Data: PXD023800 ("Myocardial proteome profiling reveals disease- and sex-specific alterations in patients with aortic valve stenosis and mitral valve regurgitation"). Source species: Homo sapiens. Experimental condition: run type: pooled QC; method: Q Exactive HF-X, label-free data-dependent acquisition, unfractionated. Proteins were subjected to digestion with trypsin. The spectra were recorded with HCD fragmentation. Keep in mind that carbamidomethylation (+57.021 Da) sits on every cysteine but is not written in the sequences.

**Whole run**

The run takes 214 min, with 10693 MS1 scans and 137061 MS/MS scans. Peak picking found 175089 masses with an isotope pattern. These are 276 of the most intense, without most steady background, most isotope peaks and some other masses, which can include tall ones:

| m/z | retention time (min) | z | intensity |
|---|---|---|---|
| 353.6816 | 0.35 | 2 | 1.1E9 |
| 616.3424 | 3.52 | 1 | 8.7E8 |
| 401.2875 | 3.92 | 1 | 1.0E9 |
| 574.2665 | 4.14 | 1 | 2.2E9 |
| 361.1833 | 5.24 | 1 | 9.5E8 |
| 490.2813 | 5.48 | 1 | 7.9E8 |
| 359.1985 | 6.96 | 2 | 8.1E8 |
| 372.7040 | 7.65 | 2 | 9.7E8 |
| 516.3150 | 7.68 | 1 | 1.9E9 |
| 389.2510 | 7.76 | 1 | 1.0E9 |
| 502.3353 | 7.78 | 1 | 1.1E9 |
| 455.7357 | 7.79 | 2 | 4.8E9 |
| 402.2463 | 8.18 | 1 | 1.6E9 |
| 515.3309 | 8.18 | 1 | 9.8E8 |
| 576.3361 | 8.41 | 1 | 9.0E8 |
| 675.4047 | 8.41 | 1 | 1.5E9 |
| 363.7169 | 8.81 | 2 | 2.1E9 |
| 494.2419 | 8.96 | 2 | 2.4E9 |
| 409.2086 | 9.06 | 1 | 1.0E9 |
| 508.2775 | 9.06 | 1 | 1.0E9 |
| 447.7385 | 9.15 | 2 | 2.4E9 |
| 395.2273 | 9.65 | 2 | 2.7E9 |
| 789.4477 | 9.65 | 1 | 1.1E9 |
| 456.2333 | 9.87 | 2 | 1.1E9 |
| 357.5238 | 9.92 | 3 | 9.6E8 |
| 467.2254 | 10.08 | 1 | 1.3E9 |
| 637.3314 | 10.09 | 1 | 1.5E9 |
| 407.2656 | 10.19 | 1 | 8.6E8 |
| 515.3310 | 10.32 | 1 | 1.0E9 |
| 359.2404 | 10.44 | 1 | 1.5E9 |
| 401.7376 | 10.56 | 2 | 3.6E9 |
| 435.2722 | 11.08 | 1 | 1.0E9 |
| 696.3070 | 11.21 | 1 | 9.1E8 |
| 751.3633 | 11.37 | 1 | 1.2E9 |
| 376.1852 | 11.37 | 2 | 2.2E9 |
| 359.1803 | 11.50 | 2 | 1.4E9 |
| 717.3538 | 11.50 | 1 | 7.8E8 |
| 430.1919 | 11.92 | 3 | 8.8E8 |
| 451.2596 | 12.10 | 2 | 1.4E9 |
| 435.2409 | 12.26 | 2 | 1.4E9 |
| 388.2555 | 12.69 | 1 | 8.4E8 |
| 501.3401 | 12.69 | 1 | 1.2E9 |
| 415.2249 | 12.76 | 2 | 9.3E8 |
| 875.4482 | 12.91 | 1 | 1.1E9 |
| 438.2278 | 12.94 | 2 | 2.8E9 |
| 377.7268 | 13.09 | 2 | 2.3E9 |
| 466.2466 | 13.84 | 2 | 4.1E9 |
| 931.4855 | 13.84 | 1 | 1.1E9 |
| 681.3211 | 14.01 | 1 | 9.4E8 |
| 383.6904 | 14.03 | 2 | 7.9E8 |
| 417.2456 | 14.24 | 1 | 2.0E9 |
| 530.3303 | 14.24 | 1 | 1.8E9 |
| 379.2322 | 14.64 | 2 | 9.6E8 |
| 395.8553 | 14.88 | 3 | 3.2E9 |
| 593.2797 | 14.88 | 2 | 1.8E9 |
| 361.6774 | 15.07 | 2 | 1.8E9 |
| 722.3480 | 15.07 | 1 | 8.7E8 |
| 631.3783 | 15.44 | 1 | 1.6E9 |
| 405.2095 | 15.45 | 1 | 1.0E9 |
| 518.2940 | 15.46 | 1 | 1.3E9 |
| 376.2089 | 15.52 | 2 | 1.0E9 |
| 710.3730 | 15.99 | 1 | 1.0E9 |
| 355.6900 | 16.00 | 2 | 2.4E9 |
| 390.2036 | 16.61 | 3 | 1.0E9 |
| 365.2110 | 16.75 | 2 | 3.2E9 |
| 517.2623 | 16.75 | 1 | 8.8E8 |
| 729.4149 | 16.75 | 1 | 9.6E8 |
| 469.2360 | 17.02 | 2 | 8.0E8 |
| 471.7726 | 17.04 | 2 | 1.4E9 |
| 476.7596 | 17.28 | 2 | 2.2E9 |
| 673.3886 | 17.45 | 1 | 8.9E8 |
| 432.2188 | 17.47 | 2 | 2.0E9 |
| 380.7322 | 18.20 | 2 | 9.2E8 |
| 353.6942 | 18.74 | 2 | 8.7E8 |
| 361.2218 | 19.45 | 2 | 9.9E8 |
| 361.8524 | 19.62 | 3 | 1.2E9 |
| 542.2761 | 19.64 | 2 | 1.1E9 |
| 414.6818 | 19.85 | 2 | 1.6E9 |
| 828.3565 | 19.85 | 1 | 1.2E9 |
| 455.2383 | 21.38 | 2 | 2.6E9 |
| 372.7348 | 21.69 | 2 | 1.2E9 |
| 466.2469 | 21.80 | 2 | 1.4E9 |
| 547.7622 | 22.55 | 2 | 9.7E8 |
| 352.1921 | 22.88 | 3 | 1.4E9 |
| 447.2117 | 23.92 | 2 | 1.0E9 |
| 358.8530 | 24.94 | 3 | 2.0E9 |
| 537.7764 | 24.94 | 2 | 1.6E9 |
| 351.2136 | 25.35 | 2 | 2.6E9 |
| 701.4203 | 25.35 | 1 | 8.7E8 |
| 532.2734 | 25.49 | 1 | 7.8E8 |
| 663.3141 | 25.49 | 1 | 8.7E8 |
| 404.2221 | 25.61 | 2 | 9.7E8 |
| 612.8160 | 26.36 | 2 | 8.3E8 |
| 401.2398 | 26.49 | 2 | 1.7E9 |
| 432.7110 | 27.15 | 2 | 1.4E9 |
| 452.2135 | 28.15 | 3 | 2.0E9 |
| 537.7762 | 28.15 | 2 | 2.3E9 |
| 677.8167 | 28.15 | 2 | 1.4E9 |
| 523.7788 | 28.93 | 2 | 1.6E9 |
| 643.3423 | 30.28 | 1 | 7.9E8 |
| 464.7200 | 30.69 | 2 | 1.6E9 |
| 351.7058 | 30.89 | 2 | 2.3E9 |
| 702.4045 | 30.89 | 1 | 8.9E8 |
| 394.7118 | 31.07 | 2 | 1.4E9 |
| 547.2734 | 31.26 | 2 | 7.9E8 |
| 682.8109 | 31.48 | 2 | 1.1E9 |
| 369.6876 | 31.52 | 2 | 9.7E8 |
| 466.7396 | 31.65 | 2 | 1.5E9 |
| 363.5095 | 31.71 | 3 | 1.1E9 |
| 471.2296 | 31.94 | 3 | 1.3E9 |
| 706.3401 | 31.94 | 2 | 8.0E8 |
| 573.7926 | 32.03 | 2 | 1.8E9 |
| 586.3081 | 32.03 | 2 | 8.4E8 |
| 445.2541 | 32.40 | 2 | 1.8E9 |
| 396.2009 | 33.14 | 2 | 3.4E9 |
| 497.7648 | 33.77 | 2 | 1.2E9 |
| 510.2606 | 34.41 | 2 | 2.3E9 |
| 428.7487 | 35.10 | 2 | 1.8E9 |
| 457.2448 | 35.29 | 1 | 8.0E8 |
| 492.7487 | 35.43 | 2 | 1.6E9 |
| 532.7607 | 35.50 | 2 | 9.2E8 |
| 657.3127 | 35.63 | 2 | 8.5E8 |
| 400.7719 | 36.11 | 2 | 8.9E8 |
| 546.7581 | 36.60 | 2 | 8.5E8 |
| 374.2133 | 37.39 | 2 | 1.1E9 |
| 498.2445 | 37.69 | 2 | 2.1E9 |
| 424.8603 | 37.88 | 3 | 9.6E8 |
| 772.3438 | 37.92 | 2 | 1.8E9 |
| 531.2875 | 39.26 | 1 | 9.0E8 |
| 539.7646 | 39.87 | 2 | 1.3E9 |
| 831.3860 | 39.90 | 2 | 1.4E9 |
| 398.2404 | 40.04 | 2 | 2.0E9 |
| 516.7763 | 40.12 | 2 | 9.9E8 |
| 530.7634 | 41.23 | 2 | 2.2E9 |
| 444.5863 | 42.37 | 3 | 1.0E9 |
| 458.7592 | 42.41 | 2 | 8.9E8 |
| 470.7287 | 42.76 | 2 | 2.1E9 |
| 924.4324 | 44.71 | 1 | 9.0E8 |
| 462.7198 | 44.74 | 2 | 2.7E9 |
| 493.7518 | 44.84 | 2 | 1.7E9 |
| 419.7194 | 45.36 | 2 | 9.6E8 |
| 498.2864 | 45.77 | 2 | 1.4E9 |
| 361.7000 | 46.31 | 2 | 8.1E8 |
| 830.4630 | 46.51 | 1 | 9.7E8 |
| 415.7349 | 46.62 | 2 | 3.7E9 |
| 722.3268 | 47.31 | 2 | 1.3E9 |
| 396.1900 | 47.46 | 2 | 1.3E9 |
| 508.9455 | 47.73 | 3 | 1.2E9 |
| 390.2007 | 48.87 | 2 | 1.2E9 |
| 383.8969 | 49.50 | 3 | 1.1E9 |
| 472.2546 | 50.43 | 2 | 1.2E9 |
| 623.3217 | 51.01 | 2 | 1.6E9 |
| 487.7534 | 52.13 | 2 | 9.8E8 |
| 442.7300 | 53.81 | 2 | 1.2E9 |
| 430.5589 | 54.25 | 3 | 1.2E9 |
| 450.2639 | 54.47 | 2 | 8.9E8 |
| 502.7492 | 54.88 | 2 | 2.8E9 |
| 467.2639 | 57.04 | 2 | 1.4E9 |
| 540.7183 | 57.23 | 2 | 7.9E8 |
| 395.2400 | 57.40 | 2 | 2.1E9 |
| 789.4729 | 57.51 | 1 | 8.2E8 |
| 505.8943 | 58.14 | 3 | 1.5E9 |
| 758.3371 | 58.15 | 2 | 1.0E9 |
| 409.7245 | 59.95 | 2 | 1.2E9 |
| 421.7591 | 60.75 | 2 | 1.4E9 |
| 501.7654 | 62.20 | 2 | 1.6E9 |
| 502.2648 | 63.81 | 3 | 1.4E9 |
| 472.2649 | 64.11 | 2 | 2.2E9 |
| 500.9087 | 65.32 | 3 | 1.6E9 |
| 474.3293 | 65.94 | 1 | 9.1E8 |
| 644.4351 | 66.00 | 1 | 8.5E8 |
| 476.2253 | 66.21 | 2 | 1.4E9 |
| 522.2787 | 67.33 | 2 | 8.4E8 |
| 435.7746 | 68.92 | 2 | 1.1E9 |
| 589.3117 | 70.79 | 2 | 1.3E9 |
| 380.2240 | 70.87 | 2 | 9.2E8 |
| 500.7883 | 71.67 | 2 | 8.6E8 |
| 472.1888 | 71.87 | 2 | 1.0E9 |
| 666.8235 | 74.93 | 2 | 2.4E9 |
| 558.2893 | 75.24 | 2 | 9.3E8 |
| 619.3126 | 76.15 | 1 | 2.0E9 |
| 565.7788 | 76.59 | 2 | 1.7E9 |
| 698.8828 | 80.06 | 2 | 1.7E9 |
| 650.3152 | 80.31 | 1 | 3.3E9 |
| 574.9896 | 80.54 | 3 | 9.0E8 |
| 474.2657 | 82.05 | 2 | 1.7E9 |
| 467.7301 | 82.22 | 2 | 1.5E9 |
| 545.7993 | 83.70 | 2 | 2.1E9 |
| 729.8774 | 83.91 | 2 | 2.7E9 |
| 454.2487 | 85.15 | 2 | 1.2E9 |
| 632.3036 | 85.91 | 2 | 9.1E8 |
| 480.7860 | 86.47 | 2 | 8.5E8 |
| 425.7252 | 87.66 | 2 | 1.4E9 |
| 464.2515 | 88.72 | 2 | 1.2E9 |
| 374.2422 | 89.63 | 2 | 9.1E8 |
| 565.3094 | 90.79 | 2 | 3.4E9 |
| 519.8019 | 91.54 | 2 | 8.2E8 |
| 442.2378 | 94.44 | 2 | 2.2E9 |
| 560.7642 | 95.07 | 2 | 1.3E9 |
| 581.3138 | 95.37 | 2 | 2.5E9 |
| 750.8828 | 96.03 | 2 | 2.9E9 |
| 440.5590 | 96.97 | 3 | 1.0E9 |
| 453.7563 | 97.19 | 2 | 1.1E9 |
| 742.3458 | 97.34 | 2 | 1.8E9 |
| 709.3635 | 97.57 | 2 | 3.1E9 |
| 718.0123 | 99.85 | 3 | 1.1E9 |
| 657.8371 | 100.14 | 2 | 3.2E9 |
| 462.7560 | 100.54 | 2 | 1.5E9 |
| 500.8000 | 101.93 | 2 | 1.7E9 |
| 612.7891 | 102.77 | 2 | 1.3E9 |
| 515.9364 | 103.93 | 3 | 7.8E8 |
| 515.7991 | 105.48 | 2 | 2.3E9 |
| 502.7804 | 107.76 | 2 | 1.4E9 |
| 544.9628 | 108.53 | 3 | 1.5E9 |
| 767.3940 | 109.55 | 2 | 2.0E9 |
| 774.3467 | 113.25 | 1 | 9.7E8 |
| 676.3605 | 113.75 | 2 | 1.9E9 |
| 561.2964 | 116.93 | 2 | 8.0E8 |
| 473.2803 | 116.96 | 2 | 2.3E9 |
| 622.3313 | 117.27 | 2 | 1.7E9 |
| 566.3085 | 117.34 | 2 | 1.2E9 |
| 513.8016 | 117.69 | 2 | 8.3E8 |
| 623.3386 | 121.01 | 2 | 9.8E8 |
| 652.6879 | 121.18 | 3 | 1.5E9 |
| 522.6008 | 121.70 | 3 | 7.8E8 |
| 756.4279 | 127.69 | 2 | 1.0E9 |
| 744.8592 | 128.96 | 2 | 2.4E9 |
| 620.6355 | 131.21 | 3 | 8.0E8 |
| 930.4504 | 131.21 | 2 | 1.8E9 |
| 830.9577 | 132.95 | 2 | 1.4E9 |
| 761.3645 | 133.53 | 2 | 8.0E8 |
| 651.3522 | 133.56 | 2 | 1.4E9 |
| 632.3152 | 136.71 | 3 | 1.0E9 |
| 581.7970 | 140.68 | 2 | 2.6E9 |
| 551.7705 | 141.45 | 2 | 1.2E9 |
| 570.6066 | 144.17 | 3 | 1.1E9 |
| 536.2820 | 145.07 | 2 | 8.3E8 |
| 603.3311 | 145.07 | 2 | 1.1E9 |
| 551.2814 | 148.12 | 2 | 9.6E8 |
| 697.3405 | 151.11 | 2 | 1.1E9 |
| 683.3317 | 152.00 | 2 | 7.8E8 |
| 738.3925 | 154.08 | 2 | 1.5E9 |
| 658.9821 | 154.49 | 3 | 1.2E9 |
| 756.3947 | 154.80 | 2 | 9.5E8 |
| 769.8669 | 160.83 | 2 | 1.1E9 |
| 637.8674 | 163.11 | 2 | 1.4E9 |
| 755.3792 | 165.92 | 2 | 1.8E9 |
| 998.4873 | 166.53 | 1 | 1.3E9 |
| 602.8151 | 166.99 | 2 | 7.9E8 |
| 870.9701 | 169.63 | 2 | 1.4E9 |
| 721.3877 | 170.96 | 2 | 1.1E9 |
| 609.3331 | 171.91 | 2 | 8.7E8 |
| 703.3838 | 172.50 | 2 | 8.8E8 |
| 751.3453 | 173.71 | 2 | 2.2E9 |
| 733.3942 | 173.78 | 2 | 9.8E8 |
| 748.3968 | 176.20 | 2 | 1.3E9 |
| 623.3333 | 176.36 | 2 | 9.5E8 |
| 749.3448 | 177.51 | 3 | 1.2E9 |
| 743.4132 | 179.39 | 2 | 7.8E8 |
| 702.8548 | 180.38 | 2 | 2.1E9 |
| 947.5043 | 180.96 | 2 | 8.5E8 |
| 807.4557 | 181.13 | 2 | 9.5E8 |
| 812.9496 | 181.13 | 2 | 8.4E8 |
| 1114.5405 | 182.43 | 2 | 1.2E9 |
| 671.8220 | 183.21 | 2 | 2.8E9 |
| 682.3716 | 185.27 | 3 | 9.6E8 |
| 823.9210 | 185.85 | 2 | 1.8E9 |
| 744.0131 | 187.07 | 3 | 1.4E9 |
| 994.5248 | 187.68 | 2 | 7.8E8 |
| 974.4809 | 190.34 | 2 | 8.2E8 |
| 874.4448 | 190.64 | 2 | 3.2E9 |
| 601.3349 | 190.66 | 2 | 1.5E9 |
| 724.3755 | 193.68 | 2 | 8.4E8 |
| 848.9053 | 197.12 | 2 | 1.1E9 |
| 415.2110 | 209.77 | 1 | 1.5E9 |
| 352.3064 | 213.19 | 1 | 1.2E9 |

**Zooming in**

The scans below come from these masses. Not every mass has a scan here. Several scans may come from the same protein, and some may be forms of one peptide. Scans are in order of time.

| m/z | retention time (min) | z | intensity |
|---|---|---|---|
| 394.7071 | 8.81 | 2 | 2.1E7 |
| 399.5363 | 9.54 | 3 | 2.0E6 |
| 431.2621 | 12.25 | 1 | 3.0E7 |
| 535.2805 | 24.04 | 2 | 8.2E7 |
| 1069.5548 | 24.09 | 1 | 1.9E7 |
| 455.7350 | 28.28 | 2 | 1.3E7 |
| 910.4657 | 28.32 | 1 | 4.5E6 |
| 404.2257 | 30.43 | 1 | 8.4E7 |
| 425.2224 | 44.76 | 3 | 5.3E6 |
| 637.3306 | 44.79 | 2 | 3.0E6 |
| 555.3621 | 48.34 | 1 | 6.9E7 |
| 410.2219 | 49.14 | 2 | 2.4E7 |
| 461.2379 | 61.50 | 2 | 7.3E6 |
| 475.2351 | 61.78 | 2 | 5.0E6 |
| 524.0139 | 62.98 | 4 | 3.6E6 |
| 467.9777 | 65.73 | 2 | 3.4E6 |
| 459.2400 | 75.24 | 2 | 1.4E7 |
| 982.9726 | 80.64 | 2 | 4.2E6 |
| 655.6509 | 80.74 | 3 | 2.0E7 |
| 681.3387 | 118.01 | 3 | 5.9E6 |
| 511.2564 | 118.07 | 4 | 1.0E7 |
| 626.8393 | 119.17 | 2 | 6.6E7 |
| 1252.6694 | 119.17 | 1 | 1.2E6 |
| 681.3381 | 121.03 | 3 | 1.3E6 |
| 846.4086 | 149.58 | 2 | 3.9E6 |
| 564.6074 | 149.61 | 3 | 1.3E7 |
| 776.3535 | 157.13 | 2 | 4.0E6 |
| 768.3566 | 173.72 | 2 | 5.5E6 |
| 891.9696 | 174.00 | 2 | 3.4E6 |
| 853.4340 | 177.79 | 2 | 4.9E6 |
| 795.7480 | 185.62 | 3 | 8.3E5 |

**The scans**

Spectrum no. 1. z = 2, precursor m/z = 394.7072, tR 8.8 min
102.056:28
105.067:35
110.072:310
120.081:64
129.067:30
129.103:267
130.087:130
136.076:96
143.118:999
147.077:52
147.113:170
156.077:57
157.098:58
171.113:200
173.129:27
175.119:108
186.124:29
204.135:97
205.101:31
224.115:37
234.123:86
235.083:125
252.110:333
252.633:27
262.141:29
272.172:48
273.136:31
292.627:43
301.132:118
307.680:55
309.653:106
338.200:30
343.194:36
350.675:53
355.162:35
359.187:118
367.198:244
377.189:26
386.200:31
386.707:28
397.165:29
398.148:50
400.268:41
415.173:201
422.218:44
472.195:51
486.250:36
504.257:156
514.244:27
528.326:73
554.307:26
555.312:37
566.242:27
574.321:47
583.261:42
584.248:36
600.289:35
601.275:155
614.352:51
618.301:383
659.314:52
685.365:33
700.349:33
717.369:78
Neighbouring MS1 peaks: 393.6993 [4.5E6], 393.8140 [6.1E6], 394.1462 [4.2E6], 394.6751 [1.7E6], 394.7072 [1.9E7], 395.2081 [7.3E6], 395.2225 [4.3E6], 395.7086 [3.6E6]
Rank 1: AVNHYGK
Confidence: secure
Protein: Titin (TTN, Q8WZ42)
Interpreted peaks: 110.07 is immonium H, 129.10 is y1-H2O+, 130.09 is y1-NH3+, 136.08 is immonium Y, 143.12 is a2+, 147.11 is y1+, 171.11 is b2+, 186.12 is y2-H2O+, 204.14 is y2+, 224.12 is internal NH-CO, 252.11 is internal NH, 252.63 is y4++, 273.14 is internal HY-CO, 301.13 is internal HY, 309.65 is y5++, 350.68 is y6-NH3++, 359.19 is y6++, 367.20 is y3+, 415.17 is internal NHY, 422.22 is b4+, 472.20 is internal NHYG, 486.25 is y4-H2O+, 504.26 is y4+, 514.24 is internal VNHY, 601.28 is y5-NH3+, 618.30 is y5+, 700.35 is y6-NH3+, 717.37 is y6+

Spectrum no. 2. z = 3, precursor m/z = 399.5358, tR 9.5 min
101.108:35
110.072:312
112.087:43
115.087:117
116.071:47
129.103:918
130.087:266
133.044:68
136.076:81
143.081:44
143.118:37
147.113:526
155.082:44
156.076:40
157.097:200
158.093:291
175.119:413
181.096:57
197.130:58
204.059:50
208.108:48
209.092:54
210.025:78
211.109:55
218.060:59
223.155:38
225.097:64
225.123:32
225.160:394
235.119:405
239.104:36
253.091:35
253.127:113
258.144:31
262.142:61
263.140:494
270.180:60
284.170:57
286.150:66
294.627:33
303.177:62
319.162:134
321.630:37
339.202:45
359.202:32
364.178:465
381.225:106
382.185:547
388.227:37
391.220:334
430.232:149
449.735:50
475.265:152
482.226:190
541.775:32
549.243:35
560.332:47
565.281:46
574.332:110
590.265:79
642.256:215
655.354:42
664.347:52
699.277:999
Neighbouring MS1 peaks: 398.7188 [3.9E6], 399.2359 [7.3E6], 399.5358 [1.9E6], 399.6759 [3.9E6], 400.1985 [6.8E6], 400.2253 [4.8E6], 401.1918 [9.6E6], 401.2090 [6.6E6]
Rank 1: PSNPHVTDTTK
Confidence: uncertain
Protein: Titin (TTN, Q8WZ42), if the peptide is right
Interpreted peaks: 101.11 is immonium K, 110.07 is immonium H, 116.07 is y2-NH3++, 129.10 is y1-H2O+, 130.09 is y1-NH3+, 147.11 is y1+, 157.10 is a2+, 449.74 is y8++, 565.28 is y5+, 664.35 is y6+

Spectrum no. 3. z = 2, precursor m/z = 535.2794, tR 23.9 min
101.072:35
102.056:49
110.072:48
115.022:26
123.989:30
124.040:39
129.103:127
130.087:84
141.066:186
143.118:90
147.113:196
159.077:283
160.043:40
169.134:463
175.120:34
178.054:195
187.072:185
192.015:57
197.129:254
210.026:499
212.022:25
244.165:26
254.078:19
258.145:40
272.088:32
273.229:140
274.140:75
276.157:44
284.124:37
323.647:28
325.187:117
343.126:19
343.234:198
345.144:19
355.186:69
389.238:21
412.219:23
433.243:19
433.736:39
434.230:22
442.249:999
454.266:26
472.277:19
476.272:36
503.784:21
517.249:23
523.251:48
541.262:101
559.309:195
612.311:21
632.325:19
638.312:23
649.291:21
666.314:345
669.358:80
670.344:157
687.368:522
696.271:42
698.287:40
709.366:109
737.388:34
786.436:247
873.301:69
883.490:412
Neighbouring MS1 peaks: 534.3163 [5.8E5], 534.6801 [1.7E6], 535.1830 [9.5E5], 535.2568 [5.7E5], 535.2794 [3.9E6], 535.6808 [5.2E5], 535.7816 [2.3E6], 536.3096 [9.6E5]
Rank 1: GEPVQSEPVK
Confidence: secure
Protein: Titin (TTN, Q8WZ42)
Interpreted peaks: 101.07 is immonium Q, 102.06 is immonium E, 129.10 is y1-H2O+, 130.09 is y1-NH3+, 147.11 is y1+, 159.08 is a2+, 169.13 is internal PV-CO, 187.07 is b2+, 197.13 is internal PV, 284.12 is b3+, 325.19 is internal PVQ, 343.23 is y3+, 345.14 is internal QSE, 412.22 is internal PVQS, 433.24 is y8-H2O++, 433.74 is y8-NH3++, 442.25 is y8++, 454.27 is y4-H2O+, 472.28 is y4+, 541.26 is internal PVQSE, 559.31 is y5+, 638.31 is internal PVQSEP, 669.36 is y6-H2O+, 670.34 is y6-NH3+, 687.37 is y6+, 786.44 is y7+, 883.49 is y8+

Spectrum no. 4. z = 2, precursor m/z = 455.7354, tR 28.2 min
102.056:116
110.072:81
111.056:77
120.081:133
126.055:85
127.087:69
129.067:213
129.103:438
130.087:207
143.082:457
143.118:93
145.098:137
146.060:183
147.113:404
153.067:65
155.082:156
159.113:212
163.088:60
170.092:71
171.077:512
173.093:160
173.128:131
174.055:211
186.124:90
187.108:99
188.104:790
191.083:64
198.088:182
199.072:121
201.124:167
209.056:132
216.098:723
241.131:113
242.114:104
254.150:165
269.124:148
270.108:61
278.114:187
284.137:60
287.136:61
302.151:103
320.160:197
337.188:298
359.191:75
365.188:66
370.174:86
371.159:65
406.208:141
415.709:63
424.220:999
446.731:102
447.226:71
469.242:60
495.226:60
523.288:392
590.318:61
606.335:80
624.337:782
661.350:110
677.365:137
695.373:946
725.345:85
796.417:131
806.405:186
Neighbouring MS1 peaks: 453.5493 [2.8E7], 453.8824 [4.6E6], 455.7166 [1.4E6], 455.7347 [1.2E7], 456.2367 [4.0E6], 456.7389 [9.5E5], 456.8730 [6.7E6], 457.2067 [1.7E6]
Rank 1: NTATVSW(kyn)K
Confidence: probable
Protein: Titin (TTN, Q8WZ42)
Interpreted peaks: 129.10 is y1-H2O+, 130.09 is y1-NH3+, 145.10 is internal TA-CO, 147.11 is y1+, 155.08 is internal TA-H2O, 159.11 is internal VS-CO, 173.09 is internal TA, 173.13 is internal TV-CO, 187.11 is internal VS, 188.10 is a2+, 198.09 is b2-H2O+, 199.07 is b2-NH3+, 201.12 is internal TV, 216.10 is b2+, 269.12 is b3-H2O+, 270.11 is b3-NH3+, 278.11 is internal SW(kyn), 287.14 is b3+, 320.16 is y2-NH3+, 337.19 is y2+, 359.19 is internal ATVS, 370.17 is b4-H2O+, 371.16 is b4-NH3+, 406.21 is y3-H2O+, 424.22 is y3+, 446.73 is prec-H2O++, 447.23 is prec-NH3++, 469.24 is b5-H2O+, 523.29 is y4+, 624.34 is y5+, 677.37 is y6-H2O+, 695.37 is y6+, 796.42 is y7+

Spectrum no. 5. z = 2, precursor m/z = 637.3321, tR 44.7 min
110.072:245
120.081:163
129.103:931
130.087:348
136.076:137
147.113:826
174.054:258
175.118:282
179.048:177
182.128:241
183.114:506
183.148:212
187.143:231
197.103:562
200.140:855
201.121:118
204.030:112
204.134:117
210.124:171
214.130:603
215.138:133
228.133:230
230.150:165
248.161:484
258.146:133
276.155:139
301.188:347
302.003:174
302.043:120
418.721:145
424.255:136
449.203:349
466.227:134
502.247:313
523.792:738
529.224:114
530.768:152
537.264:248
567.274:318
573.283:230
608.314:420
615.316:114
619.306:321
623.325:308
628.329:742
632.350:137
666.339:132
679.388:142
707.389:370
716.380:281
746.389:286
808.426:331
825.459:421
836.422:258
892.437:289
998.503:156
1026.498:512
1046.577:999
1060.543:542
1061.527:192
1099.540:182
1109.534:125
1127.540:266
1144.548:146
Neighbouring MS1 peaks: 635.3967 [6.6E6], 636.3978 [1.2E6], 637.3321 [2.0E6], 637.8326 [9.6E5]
Rank 1: GRPAPEVTW(diox)TK
Confidence: probable
Protein: Titin (TTN, Q8WZ42)
Interpreted peaks: 129.10 is y1-H2O+, 130.09 is y1-NH3+, 147.11 is y1+, 197.10 is b2-NH3+, 214.13 is b2+, 230.15 is y2-H2O+, 248.16 is y2+, 449.20 is y3-NH3+, 466.23 is y3+, 530.77 is y9++, 567.27 is y4+, 608.31 is b6+, 628.33 is prec-H2O++, 666.34 is y5+, 679.39 is a7+, 707.39 is b7+, 808.43 is b8+, 892.44 is y7+, 998.50 is a9+, 1026.50 is b9+, 1060.54 is y9+, 1109.53 is b10-H2O+, 1127.54 is b10+

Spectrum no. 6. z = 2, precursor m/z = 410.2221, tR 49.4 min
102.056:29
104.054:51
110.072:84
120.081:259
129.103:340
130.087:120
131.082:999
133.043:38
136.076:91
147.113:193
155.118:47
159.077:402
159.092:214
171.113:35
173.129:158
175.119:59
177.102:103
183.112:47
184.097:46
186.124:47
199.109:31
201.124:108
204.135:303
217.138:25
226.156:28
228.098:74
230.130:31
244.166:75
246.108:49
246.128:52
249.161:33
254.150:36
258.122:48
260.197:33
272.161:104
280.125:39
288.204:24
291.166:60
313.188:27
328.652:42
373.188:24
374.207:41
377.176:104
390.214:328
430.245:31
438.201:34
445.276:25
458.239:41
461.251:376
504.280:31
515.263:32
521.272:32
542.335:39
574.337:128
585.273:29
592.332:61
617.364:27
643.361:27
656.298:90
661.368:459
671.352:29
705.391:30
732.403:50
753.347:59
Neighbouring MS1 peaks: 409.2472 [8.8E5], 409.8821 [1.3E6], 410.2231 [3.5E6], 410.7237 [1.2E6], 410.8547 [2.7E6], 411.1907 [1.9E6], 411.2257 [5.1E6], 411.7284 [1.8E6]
Rank 1: SASLAWGK
Confidence: secure
Protein: Titin (TTN, Q8WZ42)
Interpreted peaks: 129.10 is y1-H2O+, 130.09 is y1-NH3+, 131.08 is a2+, 147.11 is y1+, 159.08 is b2+, 159.09 is immonium W, 173.13 is internal SL-CO, 183.11 is internal SL-H2O, 186.12 is y2-H2O+, 201.12 is internal SL, 204.14 is y2+, 228.10 is b3-H2O+, 230.13 is internal AW-CO, 246.11 is b3+, 254.15 is internal ASL-H2O, 258.12 is internal AW, 272.16 is internal ASL, 373.19 is y3-NH3+, 390.21 is y3+, 458.24 is internal SLAW, 461.25 is y4+, 574.34 is y5+, 643.36 is y6-H2O+, 661.37 is y6+, 732.40 is y7+

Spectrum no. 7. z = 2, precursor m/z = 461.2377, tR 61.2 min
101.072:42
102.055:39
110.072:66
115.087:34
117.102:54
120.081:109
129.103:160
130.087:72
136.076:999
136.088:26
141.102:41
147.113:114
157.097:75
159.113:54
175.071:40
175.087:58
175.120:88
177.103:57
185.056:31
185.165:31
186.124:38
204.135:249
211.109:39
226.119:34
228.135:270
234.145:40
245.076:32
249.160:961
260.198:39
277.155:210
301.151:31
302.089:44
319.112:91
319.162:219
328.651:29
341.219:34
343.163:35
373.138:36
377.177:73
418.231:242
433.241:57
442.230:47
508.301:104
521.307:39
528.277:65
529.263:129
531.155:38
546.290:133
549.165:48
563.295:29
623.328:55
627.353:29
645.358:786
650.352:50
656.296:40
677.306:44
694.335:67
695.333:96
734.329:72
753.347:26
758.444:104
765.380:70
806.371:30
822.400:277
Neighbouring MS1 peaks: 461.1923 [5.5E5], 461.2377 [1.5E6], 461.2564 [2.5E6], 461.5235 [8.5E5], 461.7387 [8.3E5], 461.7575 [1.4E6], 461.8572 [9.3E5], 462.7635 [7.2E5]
Rank 1: VGDEAW(kyn)IK
Confidence: uncertain
Protein: Titin (TTN, Q8WZ42), if the peptide is right
Interpreted peaks: 102.06 is immonium E, 129.10 is a2+, 130.09 is y1-NH3+, 147.11 is y1+, 157.10 is b2+, 260.20 is y2+, 433.24 is y3-NH3+, 521.31 is y4+, 650.35 is y5+, 765.38 is y6+, 822.40 is y7+

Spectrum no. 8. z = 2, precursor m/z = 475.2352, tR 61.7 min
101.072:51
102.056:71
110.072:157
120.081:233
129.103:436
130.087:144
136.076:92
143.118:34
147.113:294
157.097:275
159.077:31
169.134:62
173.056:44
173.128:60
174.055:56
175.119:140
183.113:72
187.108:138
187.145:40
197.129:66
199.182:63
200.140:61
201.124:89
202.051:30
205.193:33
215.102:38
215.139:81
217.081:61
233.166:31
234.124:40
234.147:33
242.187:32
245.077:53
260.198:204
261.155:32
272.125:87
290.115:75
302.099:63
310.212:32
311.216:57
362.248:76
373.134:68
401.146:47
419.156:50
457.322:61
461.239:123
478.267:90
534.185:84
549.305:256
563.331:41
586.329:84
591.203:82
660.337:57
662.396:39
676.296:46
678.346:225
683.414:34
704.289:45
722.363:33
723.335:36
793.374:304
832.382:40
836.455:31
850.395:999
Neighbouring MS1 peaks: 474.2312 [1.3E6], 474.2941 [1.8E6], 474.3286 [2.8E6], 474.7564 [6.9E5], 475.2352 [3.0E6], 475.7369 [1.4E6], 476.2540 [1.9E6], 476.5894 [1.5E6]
Rank 1: VGDEAW(diox)IK
Confidence: probable
Protein: Titin (TTN, Q8WZ42)
Interpreted peaks: 102.06 is immonium E, 129.10 is a2+, 130.09 is y1-NH3+, 147.11 is y1+, 157.10 is b2+, 173.06 is internal GD, 217.08 is internal DE-CO, 242.19 is y2-H2O+, 245.08 is internal DE, 260.20 is y2+, 272.13 is b3+, 290.12 is internal AW(diox), 302.10 is internal GDE, 373.13 is internal GDEA, 401.15 is internal EAW(diox)-H2O, 419.16 is internal EAW(diox), 461.24 is y3-NH3+, 478.27 is y3+, 534.19 is internal DEAW(diox), 549.31 is y4+, 660.34 is y5-H2O+, 678.35 is y5+, 793.37 is y6+, 832.38 is y7-H2O+, 850.40 is y7+

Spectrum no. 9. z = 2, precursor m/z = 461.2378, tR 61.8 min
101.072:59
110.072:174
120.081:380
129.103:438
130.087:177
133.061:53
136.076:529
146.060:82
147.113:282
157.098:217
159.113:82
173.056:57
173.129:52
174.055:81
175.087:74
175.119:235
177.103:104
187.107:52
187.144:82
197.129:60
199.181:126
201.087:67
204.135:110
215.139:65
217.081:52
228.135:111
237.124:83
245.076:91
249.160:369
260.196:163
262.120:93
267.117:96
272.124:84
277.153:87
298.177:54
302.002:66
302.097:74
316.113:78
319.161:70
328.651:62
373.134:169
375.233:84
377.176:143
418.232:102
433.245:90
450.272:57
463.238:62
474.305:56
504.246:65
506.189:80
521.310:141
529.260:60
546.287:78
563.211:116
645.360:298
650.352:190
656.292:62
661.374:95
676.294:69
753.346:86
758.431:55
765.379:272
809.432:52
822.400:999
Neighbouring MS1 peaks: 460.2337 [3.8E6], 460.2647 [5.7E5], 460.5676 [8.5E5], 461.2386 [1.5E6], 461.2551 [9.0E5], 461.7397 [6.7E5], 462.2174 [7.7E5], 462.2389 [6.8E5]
Compared with scan 8, the neutral mass is about 27.99 Da lighter. The peaks in common include that scan's b2+, b3+, y1+ and y2+. Moved by the same mass: scan 8's y3+ to 450.27, y4+ to 521.31, y5+ to 650.35, y6+ to 765.38, y7+ to 822.40.
Rank 1: VGDEAW(kyn)IK
Confidence: probable
Protein: Titin (TTN, Q8WZ42)
Interpreted peaks: 129.10 is a2+, 130.09 is y1-NH3+, 147.11 is y1+, 157.10 is b2+, 260.20 is y2+, 272.12 is b3+, 302.10 is internal GDE, 316.11 is internal DEA, 373.13 is internal GDEA, 433.25 is y3-NH3+, 450.27 is y3+, 504.25 is internal EAW(kyn)I, 506.19 is internal DEAW(kyn), 521.31 is y4+, 650.35 is y5+, 765.38 is y6+, 822.40 is y7+

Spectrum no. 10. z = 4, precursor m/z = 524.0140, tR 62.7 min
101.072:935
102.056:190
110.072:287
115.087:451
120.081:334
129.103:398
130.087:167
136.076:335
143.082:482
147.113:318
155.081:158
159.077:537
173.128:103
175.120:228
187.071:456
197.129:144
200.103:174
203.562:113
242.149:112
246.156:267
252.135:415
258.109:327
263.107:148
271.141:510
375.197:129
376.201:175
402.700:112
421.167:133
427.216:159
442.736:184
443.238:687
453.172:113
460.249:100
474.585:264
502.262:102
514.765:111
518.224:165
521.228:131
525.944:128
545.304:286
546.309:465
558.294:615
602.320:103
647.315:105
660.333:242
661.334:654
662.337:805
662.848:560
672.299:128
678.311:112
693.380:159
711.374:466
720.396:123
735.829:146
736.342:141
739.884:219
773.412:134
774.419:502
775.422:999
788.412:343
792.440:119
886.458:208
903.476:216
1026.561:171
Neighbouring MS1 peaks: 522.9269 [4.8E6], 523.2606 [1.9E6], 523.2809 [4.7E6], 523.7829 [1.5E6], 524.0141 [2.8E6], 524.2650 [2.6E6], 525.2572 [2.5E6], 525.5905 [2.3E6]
Rank 1: DAAYPPGPPSNPHVTDTTKK
Confidence: secure
Protein: Titin (TTN, Q8WZ42)
Interpreted peaks: 110.07 is immonium H, 129.10 is y1-H2O+, 130.09 is y1-NH3+, 136.08 is immonium Y, 147.11 is y1+, 159.08 is a2+, 187.07 is b2+, 252.14 is internal PPG, 258.11 is b3+, 474.59 is y13+++, 518.22 is b5+, 525.94 is y15+++, 558.29 is y16+++, 662.85 is y12++, 672.30 is b7+, 693.38 is y6+, 711.37 is y13++, 739.88 is y14++, 775.42 is y7-NH3+, 788.41 is y15++, 792.44 is y7+, 1026.56 is y9+

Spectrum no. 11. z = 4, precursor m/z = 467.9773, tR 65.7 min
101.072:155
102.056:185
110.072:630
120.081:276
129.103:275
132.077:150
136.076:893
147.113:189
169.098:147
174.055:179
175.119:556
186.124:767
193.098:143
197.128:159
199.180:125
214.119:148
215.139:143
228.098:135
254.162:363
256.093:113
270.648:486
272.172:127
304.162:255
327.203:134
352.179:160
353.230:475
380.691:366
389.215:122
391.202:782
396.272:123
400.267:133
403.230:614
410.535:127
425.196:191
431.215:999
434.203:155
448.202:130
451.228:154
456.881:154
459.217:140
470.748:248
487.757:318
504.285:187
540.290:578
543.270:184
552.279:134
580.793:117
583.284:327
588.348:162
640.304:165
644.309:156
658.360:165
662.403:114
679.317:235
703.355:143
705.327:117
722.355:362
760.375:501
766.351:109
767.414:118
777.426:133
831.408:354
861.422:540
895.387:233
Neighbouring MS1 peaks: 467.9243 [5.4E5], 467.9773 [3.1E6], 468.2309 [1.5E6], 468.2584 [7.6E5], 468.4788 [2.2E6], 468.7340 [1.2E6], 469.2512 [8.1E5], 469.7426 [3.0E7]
Rank 1: RPVDDGGS(-h2o)EITGYHVER
Confidence: uncertain
Close rivals: RPVDDGGSE(-h2o)ITGYHVER [outside chance]
Protein: Titin (TTN, Q8WZ42), if the peptide is right
Interpreted peaks, assuming the first: 102.06 is immonium E, 110.07 is immonium H, 136.08 is immonium Y, 175.12 is y1+, 197.13 is internal PV, 215.14 is internal IT, 254.16 is b2+, 256.09 is internal GS(-h2o)E, 270.65 is y4++, 304.16 is y2+, 352.18 is y5++, 353.23 is b3+, 380.69 is y6++, 403.23 is y3+, 410.54 is y11+++, 431.22 is y7++, 448.20 is b9++, 451.23 is b4-NH3+, 487.76 is y8++, 540.29 is y4+, 543.27 is y9-H2O++, 552.28 is y9++, 583.28 is b5+, 640.30 is b6+, 679.32 is b7-H2O+, 703.36 is y5+, 760.38 is y6+, 766.35 is b8+, 861.42 is y7+, 895.39 is b9+

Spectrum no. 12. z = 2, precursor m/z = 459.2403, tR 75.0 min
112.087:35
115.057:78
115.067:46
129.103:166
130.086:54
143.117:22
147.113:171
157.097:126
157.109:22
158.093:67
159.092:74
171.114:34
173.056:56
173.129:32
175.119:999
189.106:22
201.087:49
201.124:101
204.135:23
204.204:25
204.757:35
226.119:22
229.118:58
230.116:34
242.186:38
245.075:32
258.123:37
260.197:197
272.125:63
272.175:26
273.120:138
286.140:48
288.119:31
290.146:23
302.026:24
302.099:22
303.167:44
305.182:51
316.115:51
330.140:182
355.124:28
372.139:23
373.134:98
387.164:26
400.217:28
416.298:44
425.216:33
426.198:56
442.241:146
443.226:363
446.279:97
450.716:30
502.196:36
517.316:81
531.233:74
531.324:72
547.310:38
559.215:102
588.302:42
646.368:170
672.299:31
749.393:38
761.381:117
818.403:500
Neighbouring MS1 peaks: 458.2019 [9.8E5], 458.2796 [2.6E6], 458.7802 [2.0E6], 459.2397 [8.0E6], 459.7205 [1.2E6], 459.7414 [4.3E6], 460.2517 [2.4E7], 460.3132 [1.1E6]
Relative to scan 9, the neutral mass is about 4.00 Da lighter. Recurring here: scan 9's b2+, b3+, y1+ and y2+. Shifted by that mass: scan 9's y3+ to 446.28, y4+ to 517.32, y5+ to 646.37, y6+ to 761.38, y7+ to 818.40.
Rank 1: VGDEAWIK
Confidence: secure
Protein: Titin (TTN, Q8WZ42)
Interpreted peaks: 129.10 is a2+, 130.09 is y1-NH3+, 147.11 is y1+, 157.10 is b2+, 159.09 is immonium W, 242.19 is y2-H2O+, 260.20 is y2+, 272.13 is b3+, 302.10 is internal GDE, 316.12 is internal DEA, 373.13 is internal GDEA, 387.16 is internal EAW, 446.28 is y3+, 502.20 is internal DEAW, 517.32 is y4+, 646.37 is y5+, 761.38 is y6+, 818.40 is y7+

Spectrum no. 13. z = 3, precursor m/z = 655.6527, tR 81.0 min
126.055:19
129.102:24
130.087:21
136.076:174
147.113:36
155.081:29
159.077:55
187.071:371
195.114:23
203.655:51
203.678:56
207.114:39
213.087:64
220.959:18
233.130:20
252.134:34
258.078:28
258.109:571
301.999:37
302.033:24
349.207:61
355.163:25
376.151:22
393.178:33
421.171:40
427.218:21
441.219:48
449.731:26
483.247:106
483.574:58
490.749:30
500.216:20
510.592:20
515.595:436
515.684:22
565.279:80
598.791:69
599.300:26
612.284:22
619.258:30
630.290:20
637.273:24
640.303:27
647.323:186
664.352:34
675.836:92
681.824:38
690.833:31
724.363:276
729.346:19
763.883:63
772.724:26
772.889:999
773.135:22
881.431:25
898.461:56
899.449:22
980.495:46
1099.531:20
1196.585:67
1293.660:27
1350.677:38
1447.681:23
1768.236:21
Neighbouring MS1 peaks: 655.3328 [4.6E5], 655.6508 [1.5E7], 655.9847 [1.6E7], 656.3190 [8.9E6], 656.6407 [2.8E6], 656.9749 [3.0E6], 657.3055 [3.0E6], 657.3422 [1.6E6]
Compared with scan 10, this peptide measures about 128.09 Da lighter. Recurring here: scan 10's b2+, b3+ and y1+. Moved by the same mass, divided by the ion's charge: that scan's y6+ to 565.28 (y5+ here), y7+ to 664.35 (y6+ here), y9+ to 898.46 (y8+ here), y12++ to 598.79 (y11++ here), y13++ to 647.32 (y12++ here).
Rank 1: DAAYPPGPPSNPHVTDTTK
Confidence: secure
Protein: Titin (TTN, Q8WZ42)
Interpreted peaks: 129.10 is y1-H2O+, 130.09 is y1-NH3+, 136.08 is immonium Y, 147.11 is y1+, 155.08 is internal PG, 159.08 is a2+, 187.07 is b2+, 195.11 is internal PP, 252.13 is internal PPG, 258.11 is b3+, 349.21 is y3+, 393.18 is a4+, 421.17 is b4+, 441.22 is y8-NH3++, 449.73 is y8++, 500.22 is b5-H2O+, 565.28 is y5+, 598.79 is y11++, 647.32 is y12++, 664.35 is y6+, 675.84 is y13++, 724.36 is y14++, 763.88 is y15-H2O++, 772.89 is y15++, 881.43 is y8-NH3+, 898.46 is y8+, 1099.53 is y10+, 1196.59 is y11+, 1293.66 is y12+, 1350.68 is y13+

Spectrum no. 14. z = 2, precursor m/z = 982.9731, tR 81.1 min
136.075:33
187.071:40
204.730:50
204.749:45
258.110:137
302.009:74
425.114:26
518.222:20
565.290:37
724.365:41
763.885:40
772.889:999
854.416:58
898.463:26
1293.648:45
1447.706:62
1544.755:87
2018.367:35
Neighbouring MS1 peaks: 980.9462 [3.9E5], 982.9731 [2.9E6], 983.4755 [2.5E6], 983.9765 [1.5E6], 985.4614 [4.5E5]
Same neutral mass as scan 13, in a different charge state and at about the same time. Shared peaks include that scan's b2+, b3+, y5+, y8+, y12+, y14++ and y15++.
Rank 1: DAAYPPGPPSNPHVTDTTK
Confidence: probable
Protein: Titin (TTN, Q8WZ42)
Interpreted peaks: 136.08 is immonium Y, 187.07 is b2+, 258.11 is b3+, 518.22 is b5+, 565.29 is y5+, 724.37 is y14++, 763.89 is y15-H2O++, 772.89 is y15++, 854.42 is y16++, 898.46 is y8+, 1293.65 is y12+, 1447.71 is y14+, 1544.76 is y15+

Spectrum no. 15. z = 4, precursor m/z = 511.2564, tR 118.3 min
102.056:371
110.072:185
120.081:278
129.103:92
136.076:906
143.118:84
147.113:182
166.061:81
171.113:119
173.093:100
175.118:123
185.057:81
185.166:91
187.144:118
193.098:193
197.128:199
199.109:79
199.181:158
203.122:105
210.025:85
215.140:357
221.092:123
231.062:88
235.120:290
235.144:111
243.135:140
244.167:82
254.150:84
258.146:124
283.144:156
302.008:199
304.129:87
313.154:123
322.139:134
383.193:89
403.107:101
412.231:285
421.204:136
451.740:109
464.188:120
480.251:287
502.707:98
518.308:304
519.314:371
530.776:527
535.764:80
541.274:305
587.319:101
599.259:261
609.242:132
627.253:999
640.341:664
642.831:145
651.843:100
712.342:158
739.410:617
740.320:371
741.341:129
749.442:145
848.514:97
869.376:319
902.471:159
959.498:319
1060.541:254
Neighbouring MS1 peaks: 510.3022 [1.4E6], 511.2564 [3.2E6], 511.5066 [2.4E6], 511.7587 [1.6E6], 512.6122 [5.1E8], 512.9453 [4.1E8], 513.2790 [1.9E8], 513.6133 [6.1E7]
Rank 1: PHYDGGLEITGYVVEHQK
Confidence: secure
Protein: Titin (TTN, Q8WZ42)
Interpreted peaks: 102.06 is immonium E, 110.07 is immonium H, 129.10 is y1-H2O+, 136.08 is immonium Y, 143.12 is internal GL-CO, 147.11 is y1+, 171.11 is internal GL, 187.14 is internal IT-CO, 193.10 is internal GY-CO, 197.13 is internal IT-H2O, 215.14 is internal IT, 221.09 is internal GY, 235.12 is b2+, 243.14 is internal LE, 258.15 is y2-NH3+, 304.13 is internal TGY-H2O, 322.14 is internal TGY, 412.23 is y3+, 451.74 is y7++, 480.25 is y8++, 530.78 is y9++, 541.27 is y4+, 587.32 is y10++, 599.26 is a6+, 609.24 is b6-H2O+, 627.25 is b6+, 640.34 is y5+, 642.83 is y11-H2O++, 651.84 is y11++, 739.41 is y6+, 869.38 is b8+, 902.47 is y7+, 959.50 is y8+, 1060.54 is y9+

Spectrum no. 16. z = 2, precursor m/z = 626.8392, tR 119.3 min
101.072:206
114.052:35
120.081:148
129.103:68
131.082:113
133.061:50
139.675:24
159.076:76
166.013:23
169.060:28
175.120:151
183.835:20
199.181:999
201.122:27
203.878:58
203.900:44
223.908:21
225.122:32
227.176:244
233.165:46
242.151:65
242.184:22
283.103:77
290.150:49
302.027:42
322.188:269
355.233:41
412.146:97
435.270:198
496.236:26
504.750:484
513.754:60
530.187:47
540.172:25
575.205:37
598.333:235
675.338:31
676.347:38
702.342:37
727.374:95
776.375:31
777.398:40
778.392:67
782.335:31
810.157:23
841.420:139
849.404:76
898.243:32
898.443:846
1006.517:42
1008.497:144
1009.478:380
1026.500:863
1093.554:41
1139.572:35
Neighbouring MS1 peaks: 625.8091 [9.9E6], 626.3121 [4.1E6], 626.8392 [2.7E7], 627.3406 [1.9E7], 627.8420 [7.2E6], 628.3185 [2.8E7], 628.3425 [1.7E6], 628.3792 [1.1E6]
Rank 1: LIQGNEYIFR
Confidence: secure
Protein: Titin (TTN, Q8WZ42)
Interpreted peaks: 101.07 is immonium Q, 120.08 is immonium F, 175.12 is y1+, 199.18 is a2+, 227.18 is b2+, 242.15 is internal IQ, 322.19 is y2+, 355.23 is b3+, 435.27 is y3+, 504.75 is y8-H2O++, 513.75 is y8++, 598.33 is y4+, 727.37 is y5+, 841.42 is y6+, 898.44 is y7+, 1008.50 is y8-H2O+, 1009.48 is y8-NH3+, 1026.50 is y8+, 1139.57 is y9+

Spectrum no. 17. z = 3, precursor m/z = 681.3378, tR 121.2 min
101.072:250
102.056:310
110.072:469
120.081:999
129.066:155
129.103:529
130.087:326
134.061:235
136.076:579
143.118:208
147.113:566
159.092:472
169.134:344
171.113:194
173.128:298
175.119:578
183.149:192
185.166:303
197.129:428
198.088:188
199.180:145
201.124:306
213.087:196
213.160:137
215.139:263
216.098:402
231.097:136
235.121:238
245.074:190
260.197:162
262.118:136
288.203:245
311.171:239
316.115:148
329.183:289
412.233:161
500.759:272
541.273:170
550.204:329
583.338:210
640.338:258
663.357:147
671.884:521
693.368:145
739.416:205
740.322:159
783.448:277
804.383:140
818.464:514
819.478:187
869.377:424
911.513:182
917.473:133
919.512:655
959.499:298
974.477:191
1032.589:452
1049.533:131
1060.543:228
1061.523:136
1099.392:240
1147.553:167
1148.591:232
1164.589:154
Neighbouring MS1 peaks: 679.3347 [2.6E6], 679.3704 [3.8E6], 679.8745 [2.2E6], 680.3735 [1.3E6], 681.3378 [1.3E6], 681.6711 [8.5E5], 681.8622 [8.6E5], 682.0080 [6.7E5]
Same neutral mass as scan 15, in a different charge state, but 3 min later. Shared peaks include scan 15's b8+, y1+, y3+, y4+, y5+, y6+, y8+ and y9+.
Rank 1: PHYDGGLEITGYVVEHQK
Confidence: secure
Protein: Titin (TTN, Q8WZ42)
Interpreted peaks: 101.07 is immonium Q, 102.06 is immonium E, 110.07 is immonium H, 129.10 is y1-H2O+, 130.09 is y1-NH3+, 136.08 is immonium Y, 147.11 is y1+, 235.12 is b2+, 412.23 is y3+, 541.27 is y4+, 640.34 is y5+, 739.42 is y6+, 740.32 is b7+, 869.38 is b8+, 959.50 is y8+, 1060.54 is y9+

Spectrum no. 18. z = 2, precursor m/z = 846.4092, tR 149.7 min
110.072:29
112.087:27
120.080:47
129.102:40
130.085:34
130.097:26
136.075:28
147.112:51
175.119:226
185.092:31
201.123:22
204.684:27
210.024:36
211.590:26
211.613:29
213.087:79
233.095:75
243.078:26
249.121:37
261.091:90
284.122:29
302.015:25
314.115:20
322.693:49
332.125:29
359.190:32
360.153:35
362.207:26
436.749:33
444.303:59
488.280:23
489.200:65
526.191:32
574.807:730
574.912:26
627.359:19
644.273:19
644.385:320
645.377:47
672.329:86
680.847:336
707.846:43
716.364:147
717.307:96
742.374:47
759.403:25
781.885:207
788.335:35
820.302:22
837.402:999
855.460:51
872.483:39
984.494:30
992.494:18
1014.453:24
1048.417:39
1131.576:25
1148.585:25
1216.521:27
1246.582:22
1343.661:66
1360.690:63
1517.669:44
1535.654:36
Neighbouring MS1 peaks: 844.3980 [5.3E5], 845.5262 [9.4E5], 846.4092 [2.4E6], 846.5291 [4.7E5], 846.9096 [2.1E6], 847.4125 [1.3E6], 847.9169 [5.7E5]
Rank 1: EMAPDFELDAELRR
Confidence: secure
Protein: Titin (TTN, Q8WZ42)
Interpreted peaks: 112.09 is immonium R-NH3, 120.08 is immonium F, 175.12 is y1+, 185.09 is internal PD-CO, 213.09 is internal PD, 233.10 is a2+, 243.08 is b2-H2O+, 261.09 is b2+, 284.12 is internal APD, 314.12 is b3-H2O+, 332.13 is b3+, 360.15 is internal PDF, 436.75 is y7++, 444.30 is y3+, 489.20 is internal PDFE, 526.19 is b5-H2O+, 574.81 is y9++, 627.36 is y5-NH3+, 644.39 is y5+, 672.33 is y11-NH3++, 680.85 is y11++, 707.85 is y12-NH3++, 716.36 is y12++, 717.31 is internal PDFELD, 742.37 is y6-NH3+, 759.40 is y6+, 781.89 is y13++, 837.40 is prec-H2O++, 855.46 is y7-NH3+, 872.48 is y7+, 984.49 is y8-NH3+, 1048.42 is b9+, 1131.58 is y9-NH3+, 1148.59 is y9+, 1246.58 is y10-NH3+, 1343.66 is y11-NH3+, 1360.69 is y11+, 1517.67 is b13+

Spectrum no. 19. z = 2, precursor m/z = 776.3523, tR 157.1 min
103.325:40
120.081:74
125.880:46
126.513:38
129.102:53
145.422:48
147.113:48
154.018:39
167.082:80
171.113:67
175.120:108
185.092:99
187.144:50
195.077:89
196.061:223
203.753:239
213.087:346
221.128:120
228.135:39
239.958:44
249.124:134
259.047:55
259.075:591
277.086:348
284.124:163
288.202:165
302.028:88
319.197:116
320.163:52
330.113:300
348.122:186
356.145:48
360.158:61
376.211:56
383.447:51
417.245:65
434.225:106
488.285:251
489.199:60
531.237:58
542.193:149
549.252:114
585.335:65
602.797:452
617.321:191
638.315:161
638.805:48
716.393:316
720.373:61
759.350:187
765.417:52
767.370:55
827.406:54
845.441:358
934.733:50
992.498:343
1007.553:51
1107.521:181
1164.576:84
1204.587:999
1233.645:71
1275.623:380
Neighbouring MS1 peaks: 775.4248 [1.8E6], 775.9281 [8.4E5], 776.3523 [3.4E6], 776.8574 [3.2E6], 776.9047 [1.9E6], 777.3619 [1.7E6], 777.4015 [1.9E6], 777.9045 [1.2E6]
Rank 1: EM(ox)APDFELDAELR
Confidence: secure
Protein: Titin (TTN, Q8WZ42)
Interpreted peaks: 120.08 is immonium F, 175.12 is y1+, 213.09 is b2-CH4SO+, 259.08 is b2-H2O+, 277.09 is b2+, 284.12 is b3-CH4SO+, 288.20 is y2+, 330.11 is b3-H2O+, 348.12 is b3+, 360.16 is internal PDF, 417.25 is y3+, 488.29 is y4+, 489.20 is internal PDFE, 542.19 is b5-H2O+, 602.80 is y10++, 638.32 is y11++, 716.39 is y6+, 845.44 is y7+, 992.50 is y8+, 1107.52 is y9+, 1204.59 is y10+, 1275.62 is y11+

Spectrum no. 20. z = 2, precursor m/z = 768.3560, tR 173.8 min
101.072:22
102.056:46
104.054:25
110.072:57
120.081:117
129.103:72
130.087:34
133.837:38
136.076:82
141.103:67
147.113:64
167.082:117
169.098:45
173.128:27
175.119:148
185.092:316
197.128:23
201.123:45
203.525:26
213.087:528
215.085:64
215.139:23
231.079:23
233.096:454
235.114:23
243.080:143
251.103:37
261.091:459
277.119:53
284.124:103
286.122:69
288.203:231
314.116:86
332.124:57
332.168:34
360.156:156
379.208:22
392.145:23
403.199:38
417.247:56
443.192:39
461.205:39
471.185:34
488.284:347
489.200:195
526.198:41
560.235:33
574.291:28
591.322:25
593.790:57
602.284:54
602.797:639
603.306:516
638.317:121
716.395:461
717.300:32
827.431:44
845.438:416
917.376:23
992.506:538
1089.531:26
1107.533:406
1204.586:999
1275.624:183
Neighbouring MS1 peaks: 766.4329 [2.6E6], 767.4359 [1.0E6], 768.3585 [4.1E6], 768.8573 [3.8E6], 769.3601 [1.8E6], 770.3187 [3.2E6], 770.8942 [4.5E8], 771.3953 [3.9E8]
Against scan 19, the neutral mass is about 15.99 Da lighter. Recurring here: scan 19's y6+, y7+, y8+, y9+, y10+, y10++, y11+ and y11++. Shifted by that mass: scan 19's b2+ to 261.09, b3+ to 332.12.
Rank 1: EMAPDFELDAELR
Confidence: secure
Protein: Titin (TTN, Q8WZ42)
Interpreted peaks: 102.06 is a1+, 104.05 is immonium M, 120.08 is immonium F, 141.10 is internal AP-CO, 169.10 is internal AP, 175.12 is y1+, 185.09 is internal PD-CO, 213.09 is internal PD, 233.10 is a2+, 243.08 is b2-H2O+, 261.09 is b2+, 277.12 is internal FE, 284.12 is internal APD, 288.20 is y2+, 314.12 is b3-H2O+, 332.12 is b3+, 360.16 is internal PDF, 392.15 is internal DFE, 417.25 is y3+, 488.28 is y4+, 489.20 is internal PDFE, 526.20 is b5-H2O+, 593.79 is y10-H2O++, 602.28 is internal PDFEL, 602.80 is y10++, 603.31 is y5+, 638.32 is y11++, 716.40 is y6+, 827.43 is y7-H2O+, 845.44 is y7+, 992.51 is y8+, 1089.53 is y9-H2O+, 1107.53 is y9+, 1204.59 is y10+, 1275.62 is y11+

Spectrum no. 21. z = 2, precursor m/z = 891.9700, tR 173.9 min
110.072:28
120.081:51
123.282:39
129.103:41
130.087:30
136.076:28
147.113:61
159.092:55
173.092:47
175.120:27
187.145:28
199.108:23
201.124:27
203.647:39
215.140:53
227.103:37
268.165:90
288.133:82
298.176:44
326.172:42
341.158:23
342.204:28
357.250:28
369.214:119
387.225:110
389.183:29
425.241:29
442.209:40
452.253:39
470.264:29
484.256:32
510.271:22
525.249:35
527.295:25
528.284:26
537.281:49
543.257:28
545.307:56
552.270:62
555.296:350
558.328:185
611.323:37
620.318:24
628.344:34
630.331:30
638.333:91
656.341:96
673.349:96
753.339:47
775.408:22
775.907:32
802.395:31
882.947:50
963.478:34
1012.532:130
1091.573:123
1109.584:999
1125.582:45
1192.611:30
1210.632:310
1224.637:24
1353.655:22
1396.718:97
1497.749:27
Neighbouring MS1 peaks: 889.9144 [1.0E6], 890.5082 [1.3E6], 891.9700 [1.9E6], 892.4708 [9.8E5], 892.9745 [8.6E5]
Rank 1: ATLTWTPPLEDGGSPIK
Confidence: secure
Protein: Titin (TTN, Q8WZ42)
Interpreted peaks: 129.10 is y1-H2O+, 130.09 is y1-NH3+, 147.11 is y1+, 159.09 is immonium W, 173.09 is b2+, 187.15 is internal TL-CO, 199.11 is internal TP, 215.14 is internal TL, 268.17 is b3-H2O+, 288.13 is internal TW, 298.18 is internal SPI, 357.25 is y3+, 369.21 is b4-H2O+, 387.23 is b4+, 389.18 is internal TWT, 552.27 is internal PPLED, 555.30 is y11++, 558.33 is y6+, 656.34 is b6-H2O+, 673.35 is y7+, 802.40 is y8+, 1012.53 is y10+, 1091.57 is y11-H2O+, 1109.58 is y11+, 1192.61 is y12-H2O+, 1210.63 is y12+, 1396.72 is y13+, 1497.75 is y14+

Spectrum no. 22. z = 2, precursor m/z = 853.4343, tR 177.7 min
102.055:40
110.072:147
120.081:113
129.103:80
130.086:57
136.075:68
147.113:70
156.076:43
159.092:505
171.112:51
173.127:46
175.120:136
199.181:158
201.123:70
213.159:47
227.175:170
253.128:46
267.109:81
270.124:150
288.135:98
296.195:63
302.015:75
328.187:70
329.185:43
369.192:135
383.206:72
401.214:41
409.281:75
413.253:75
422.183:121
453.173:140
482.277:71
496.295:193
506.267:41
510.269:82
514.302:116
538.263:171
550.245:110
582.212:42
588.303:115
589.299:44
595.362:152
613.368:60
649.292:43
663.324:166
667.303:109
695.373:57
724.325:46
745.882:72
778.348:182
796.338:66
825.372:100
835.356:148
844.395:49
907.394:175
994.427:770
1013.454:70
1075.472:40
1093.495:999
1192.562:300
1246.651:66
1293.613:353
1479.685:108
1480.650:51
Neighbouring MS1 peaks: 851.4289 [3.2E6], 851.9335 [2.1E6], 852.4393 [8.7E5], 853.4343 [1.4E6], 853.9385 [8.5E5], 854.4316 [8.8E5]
Rank 1: LLWTVVSEDIQSCR
Confidence: secure
Protein: Titin (TTN, Q8WZ42)
Interpreted peaks: 102.06 is immonium E, 159.09 is immonium W, 173.13 is internal TV-CO, 175.12 is y1+, 199.18 is a2+, 201.12 is internal TV, 227.18 is b2+, 270.12 is internal WT-H2O, 288.14 is internal WT, 413.25 is b3+, 422.18 is y3+, 496.30 is b4-H2O+, 514.30 is b4+, 550.25 is y4+, 595.36 is b5-H2O+, 613.37 is b5+, 663.32 is y5+, 778.35 is y6+, 907.39 is y7+, 994.43 is y8+, 1075.47 is y9-H2O+, 1093.50 is y9+, 1192.56 is y10+, 1293.61 is y11+, 1479.69 is y12+

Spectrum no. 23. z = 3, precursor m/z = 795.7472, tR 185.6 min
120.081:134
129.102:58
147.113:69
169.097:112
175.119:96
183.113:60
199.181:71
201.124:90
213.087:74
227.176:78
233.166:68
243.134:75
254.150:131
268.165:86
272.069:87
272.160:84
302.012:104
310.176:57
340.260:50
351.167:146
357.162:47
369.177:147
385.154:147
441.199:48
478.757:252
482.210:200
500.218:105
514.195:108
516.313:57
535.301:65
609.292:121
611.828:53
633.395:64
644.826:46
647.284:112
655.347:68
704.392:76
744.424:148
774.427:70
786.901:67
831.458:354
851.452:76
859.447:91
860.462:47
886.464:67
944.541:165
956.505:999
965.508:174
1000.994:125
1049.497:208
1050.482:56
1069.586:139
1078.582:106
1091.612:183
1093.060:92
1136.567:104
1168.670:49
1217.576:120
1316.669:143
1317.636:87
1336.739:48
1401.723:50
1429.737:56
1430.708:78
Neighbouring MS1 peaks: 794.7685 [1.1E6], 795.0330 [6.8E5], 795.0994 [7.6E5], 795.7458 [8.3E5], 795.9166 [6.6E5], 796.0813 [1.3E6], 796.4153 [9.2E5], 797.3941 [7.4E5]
Rank 1: ISAINDAGVGEPAVIPDVEIVER and a sodium ion in place of a proton (+21.982 Da), position not fixed by the fragments
Confidence: probable
Protein: Titin (TTN, Q8WZ42)
Interpreted peaks: 169.10 is internal PA, 175.12 is y1+, 183.11 is b2-H2O+, 201.12 is b2+, 213.09 is internal PD, 243.13 is internal EI, 254.15 is b3-H2O+, 268.17 is internal PAV, 272.16 is b3+, 441.20 is internal PDVE, 478.76 is y8++, 516.31 is y4+, 535.30 is y9++, 611.83 is y11-NH3++, 744.42 is y6+, 859.45 is y7+, 886.46 is y17++, 956.51 is y8+, 1000.99 is y19++, 1049.50 is b11+, 1069.59 is y9+, 1093.06 is y21++, 1136.57 is y22++, 1168.67 is y10+, 1217.58 is b13+, 1316.67 is b14+, 1336.74 is y12+, 1429.74 is b15+

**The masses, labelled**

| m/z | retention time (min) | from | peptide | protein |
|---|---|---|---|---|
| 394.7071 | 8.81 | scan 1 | AVNHYGK | TTN |
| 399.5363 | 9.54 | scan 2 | PSNPHVTDTTK (uncertain) | TTN, if the peptide is right |
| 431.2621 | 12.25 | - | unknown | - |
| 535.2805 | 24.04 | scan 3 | GEPVQSEPVK | TTN |
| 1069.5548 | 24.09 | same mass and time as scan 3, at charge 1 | GEPVQSEPVK | TTN |
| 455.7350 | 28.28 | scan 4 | NTATVSW(kyn)K | TTN |
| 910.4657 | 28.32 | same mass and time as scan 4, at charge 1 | NTATVSW(kyn)K | TTN |
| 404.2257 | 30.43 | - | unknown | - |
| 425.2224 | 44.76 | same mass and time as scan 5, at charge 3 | GRPAPEVTW(diox)TK | TTN |
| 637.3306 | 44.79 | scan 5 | GRPAPEVTW(diox)TK | TTN |
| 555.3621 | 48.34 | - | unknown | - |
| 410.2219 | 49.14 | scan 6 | SASLAWGK | TTN |
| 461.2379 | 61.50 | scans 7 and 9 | VGDEAW(kyn)IK | TTN |
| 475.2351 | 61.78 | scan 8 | VGDEAW(diox)IK | TTN |
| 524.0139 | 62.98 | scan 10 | DAAYPPGPPSNPHVTDTTKK | TTN |
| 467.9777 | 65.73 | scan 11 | RPVDDGGS(-h2o)EITGYHVER (uncertain) | TTN, if the peptide is right |
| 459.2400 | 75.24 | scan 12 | VGDEAWIK | TTN |
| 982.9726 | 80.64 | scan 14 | DAAYPPGPPSNPHVTDTTK | TTN |
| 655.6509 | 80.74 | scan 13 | DAAYPPGPPSNPHVTDTTK | TTN |
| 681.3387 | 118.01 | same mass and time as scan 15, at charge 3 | PHYDGGLEITGYVVEHQK | TTN |
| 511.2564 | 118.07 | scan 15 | PHYDGGLEITGYVVEHQK | TTN |
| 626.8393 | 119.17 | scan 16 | LIQGNEYIFR | TTN |
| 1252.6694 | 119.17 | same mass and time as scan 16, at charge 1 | LIQGNEYIFR | TTN |
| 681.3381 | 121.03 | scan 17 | PHYDGGLEITGYVVEHQK | TTN |
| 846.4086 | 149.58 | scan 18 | EMAPDFELDAELRR | TTN |
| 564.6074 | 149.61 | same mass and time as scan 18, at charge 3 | EMAPDFELDAELRR | TTN |
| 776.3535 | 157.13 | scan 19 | EM(ox)APDFELDAELR | TTN |
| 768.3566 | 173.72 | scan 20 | EMAPDFELDAELR | TTN |
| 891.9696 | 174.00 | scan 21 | ATLTWTPPLEDGGSPIK | TTN |
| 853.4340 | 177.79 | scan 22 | LLWTVVSEDIQSCR | TTN |
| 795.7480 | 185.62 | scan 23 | ISAINDAGVGEPAVIPDVEIVER with a sodium ion in place of a proton (+21.982 Da) (unlocalised) | TTN |

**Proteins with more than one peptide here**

- Scans 1, 3, 4, 5, 6, 8, 9, 10, 12, 13, 14, 15, 16, 17, 18, 19, 20, 21, 22 and 23: 15 peptides of Titin (TTN, Q8WZ42). These scans cover residues 21416-21432, 21444-21457, 21463-21472, 21475-21491, 21513-21520, 21595-21648, 21675-21711 and 21729-21739 of its 34350 residues. Scans 2, 7 and 11 may belong here too.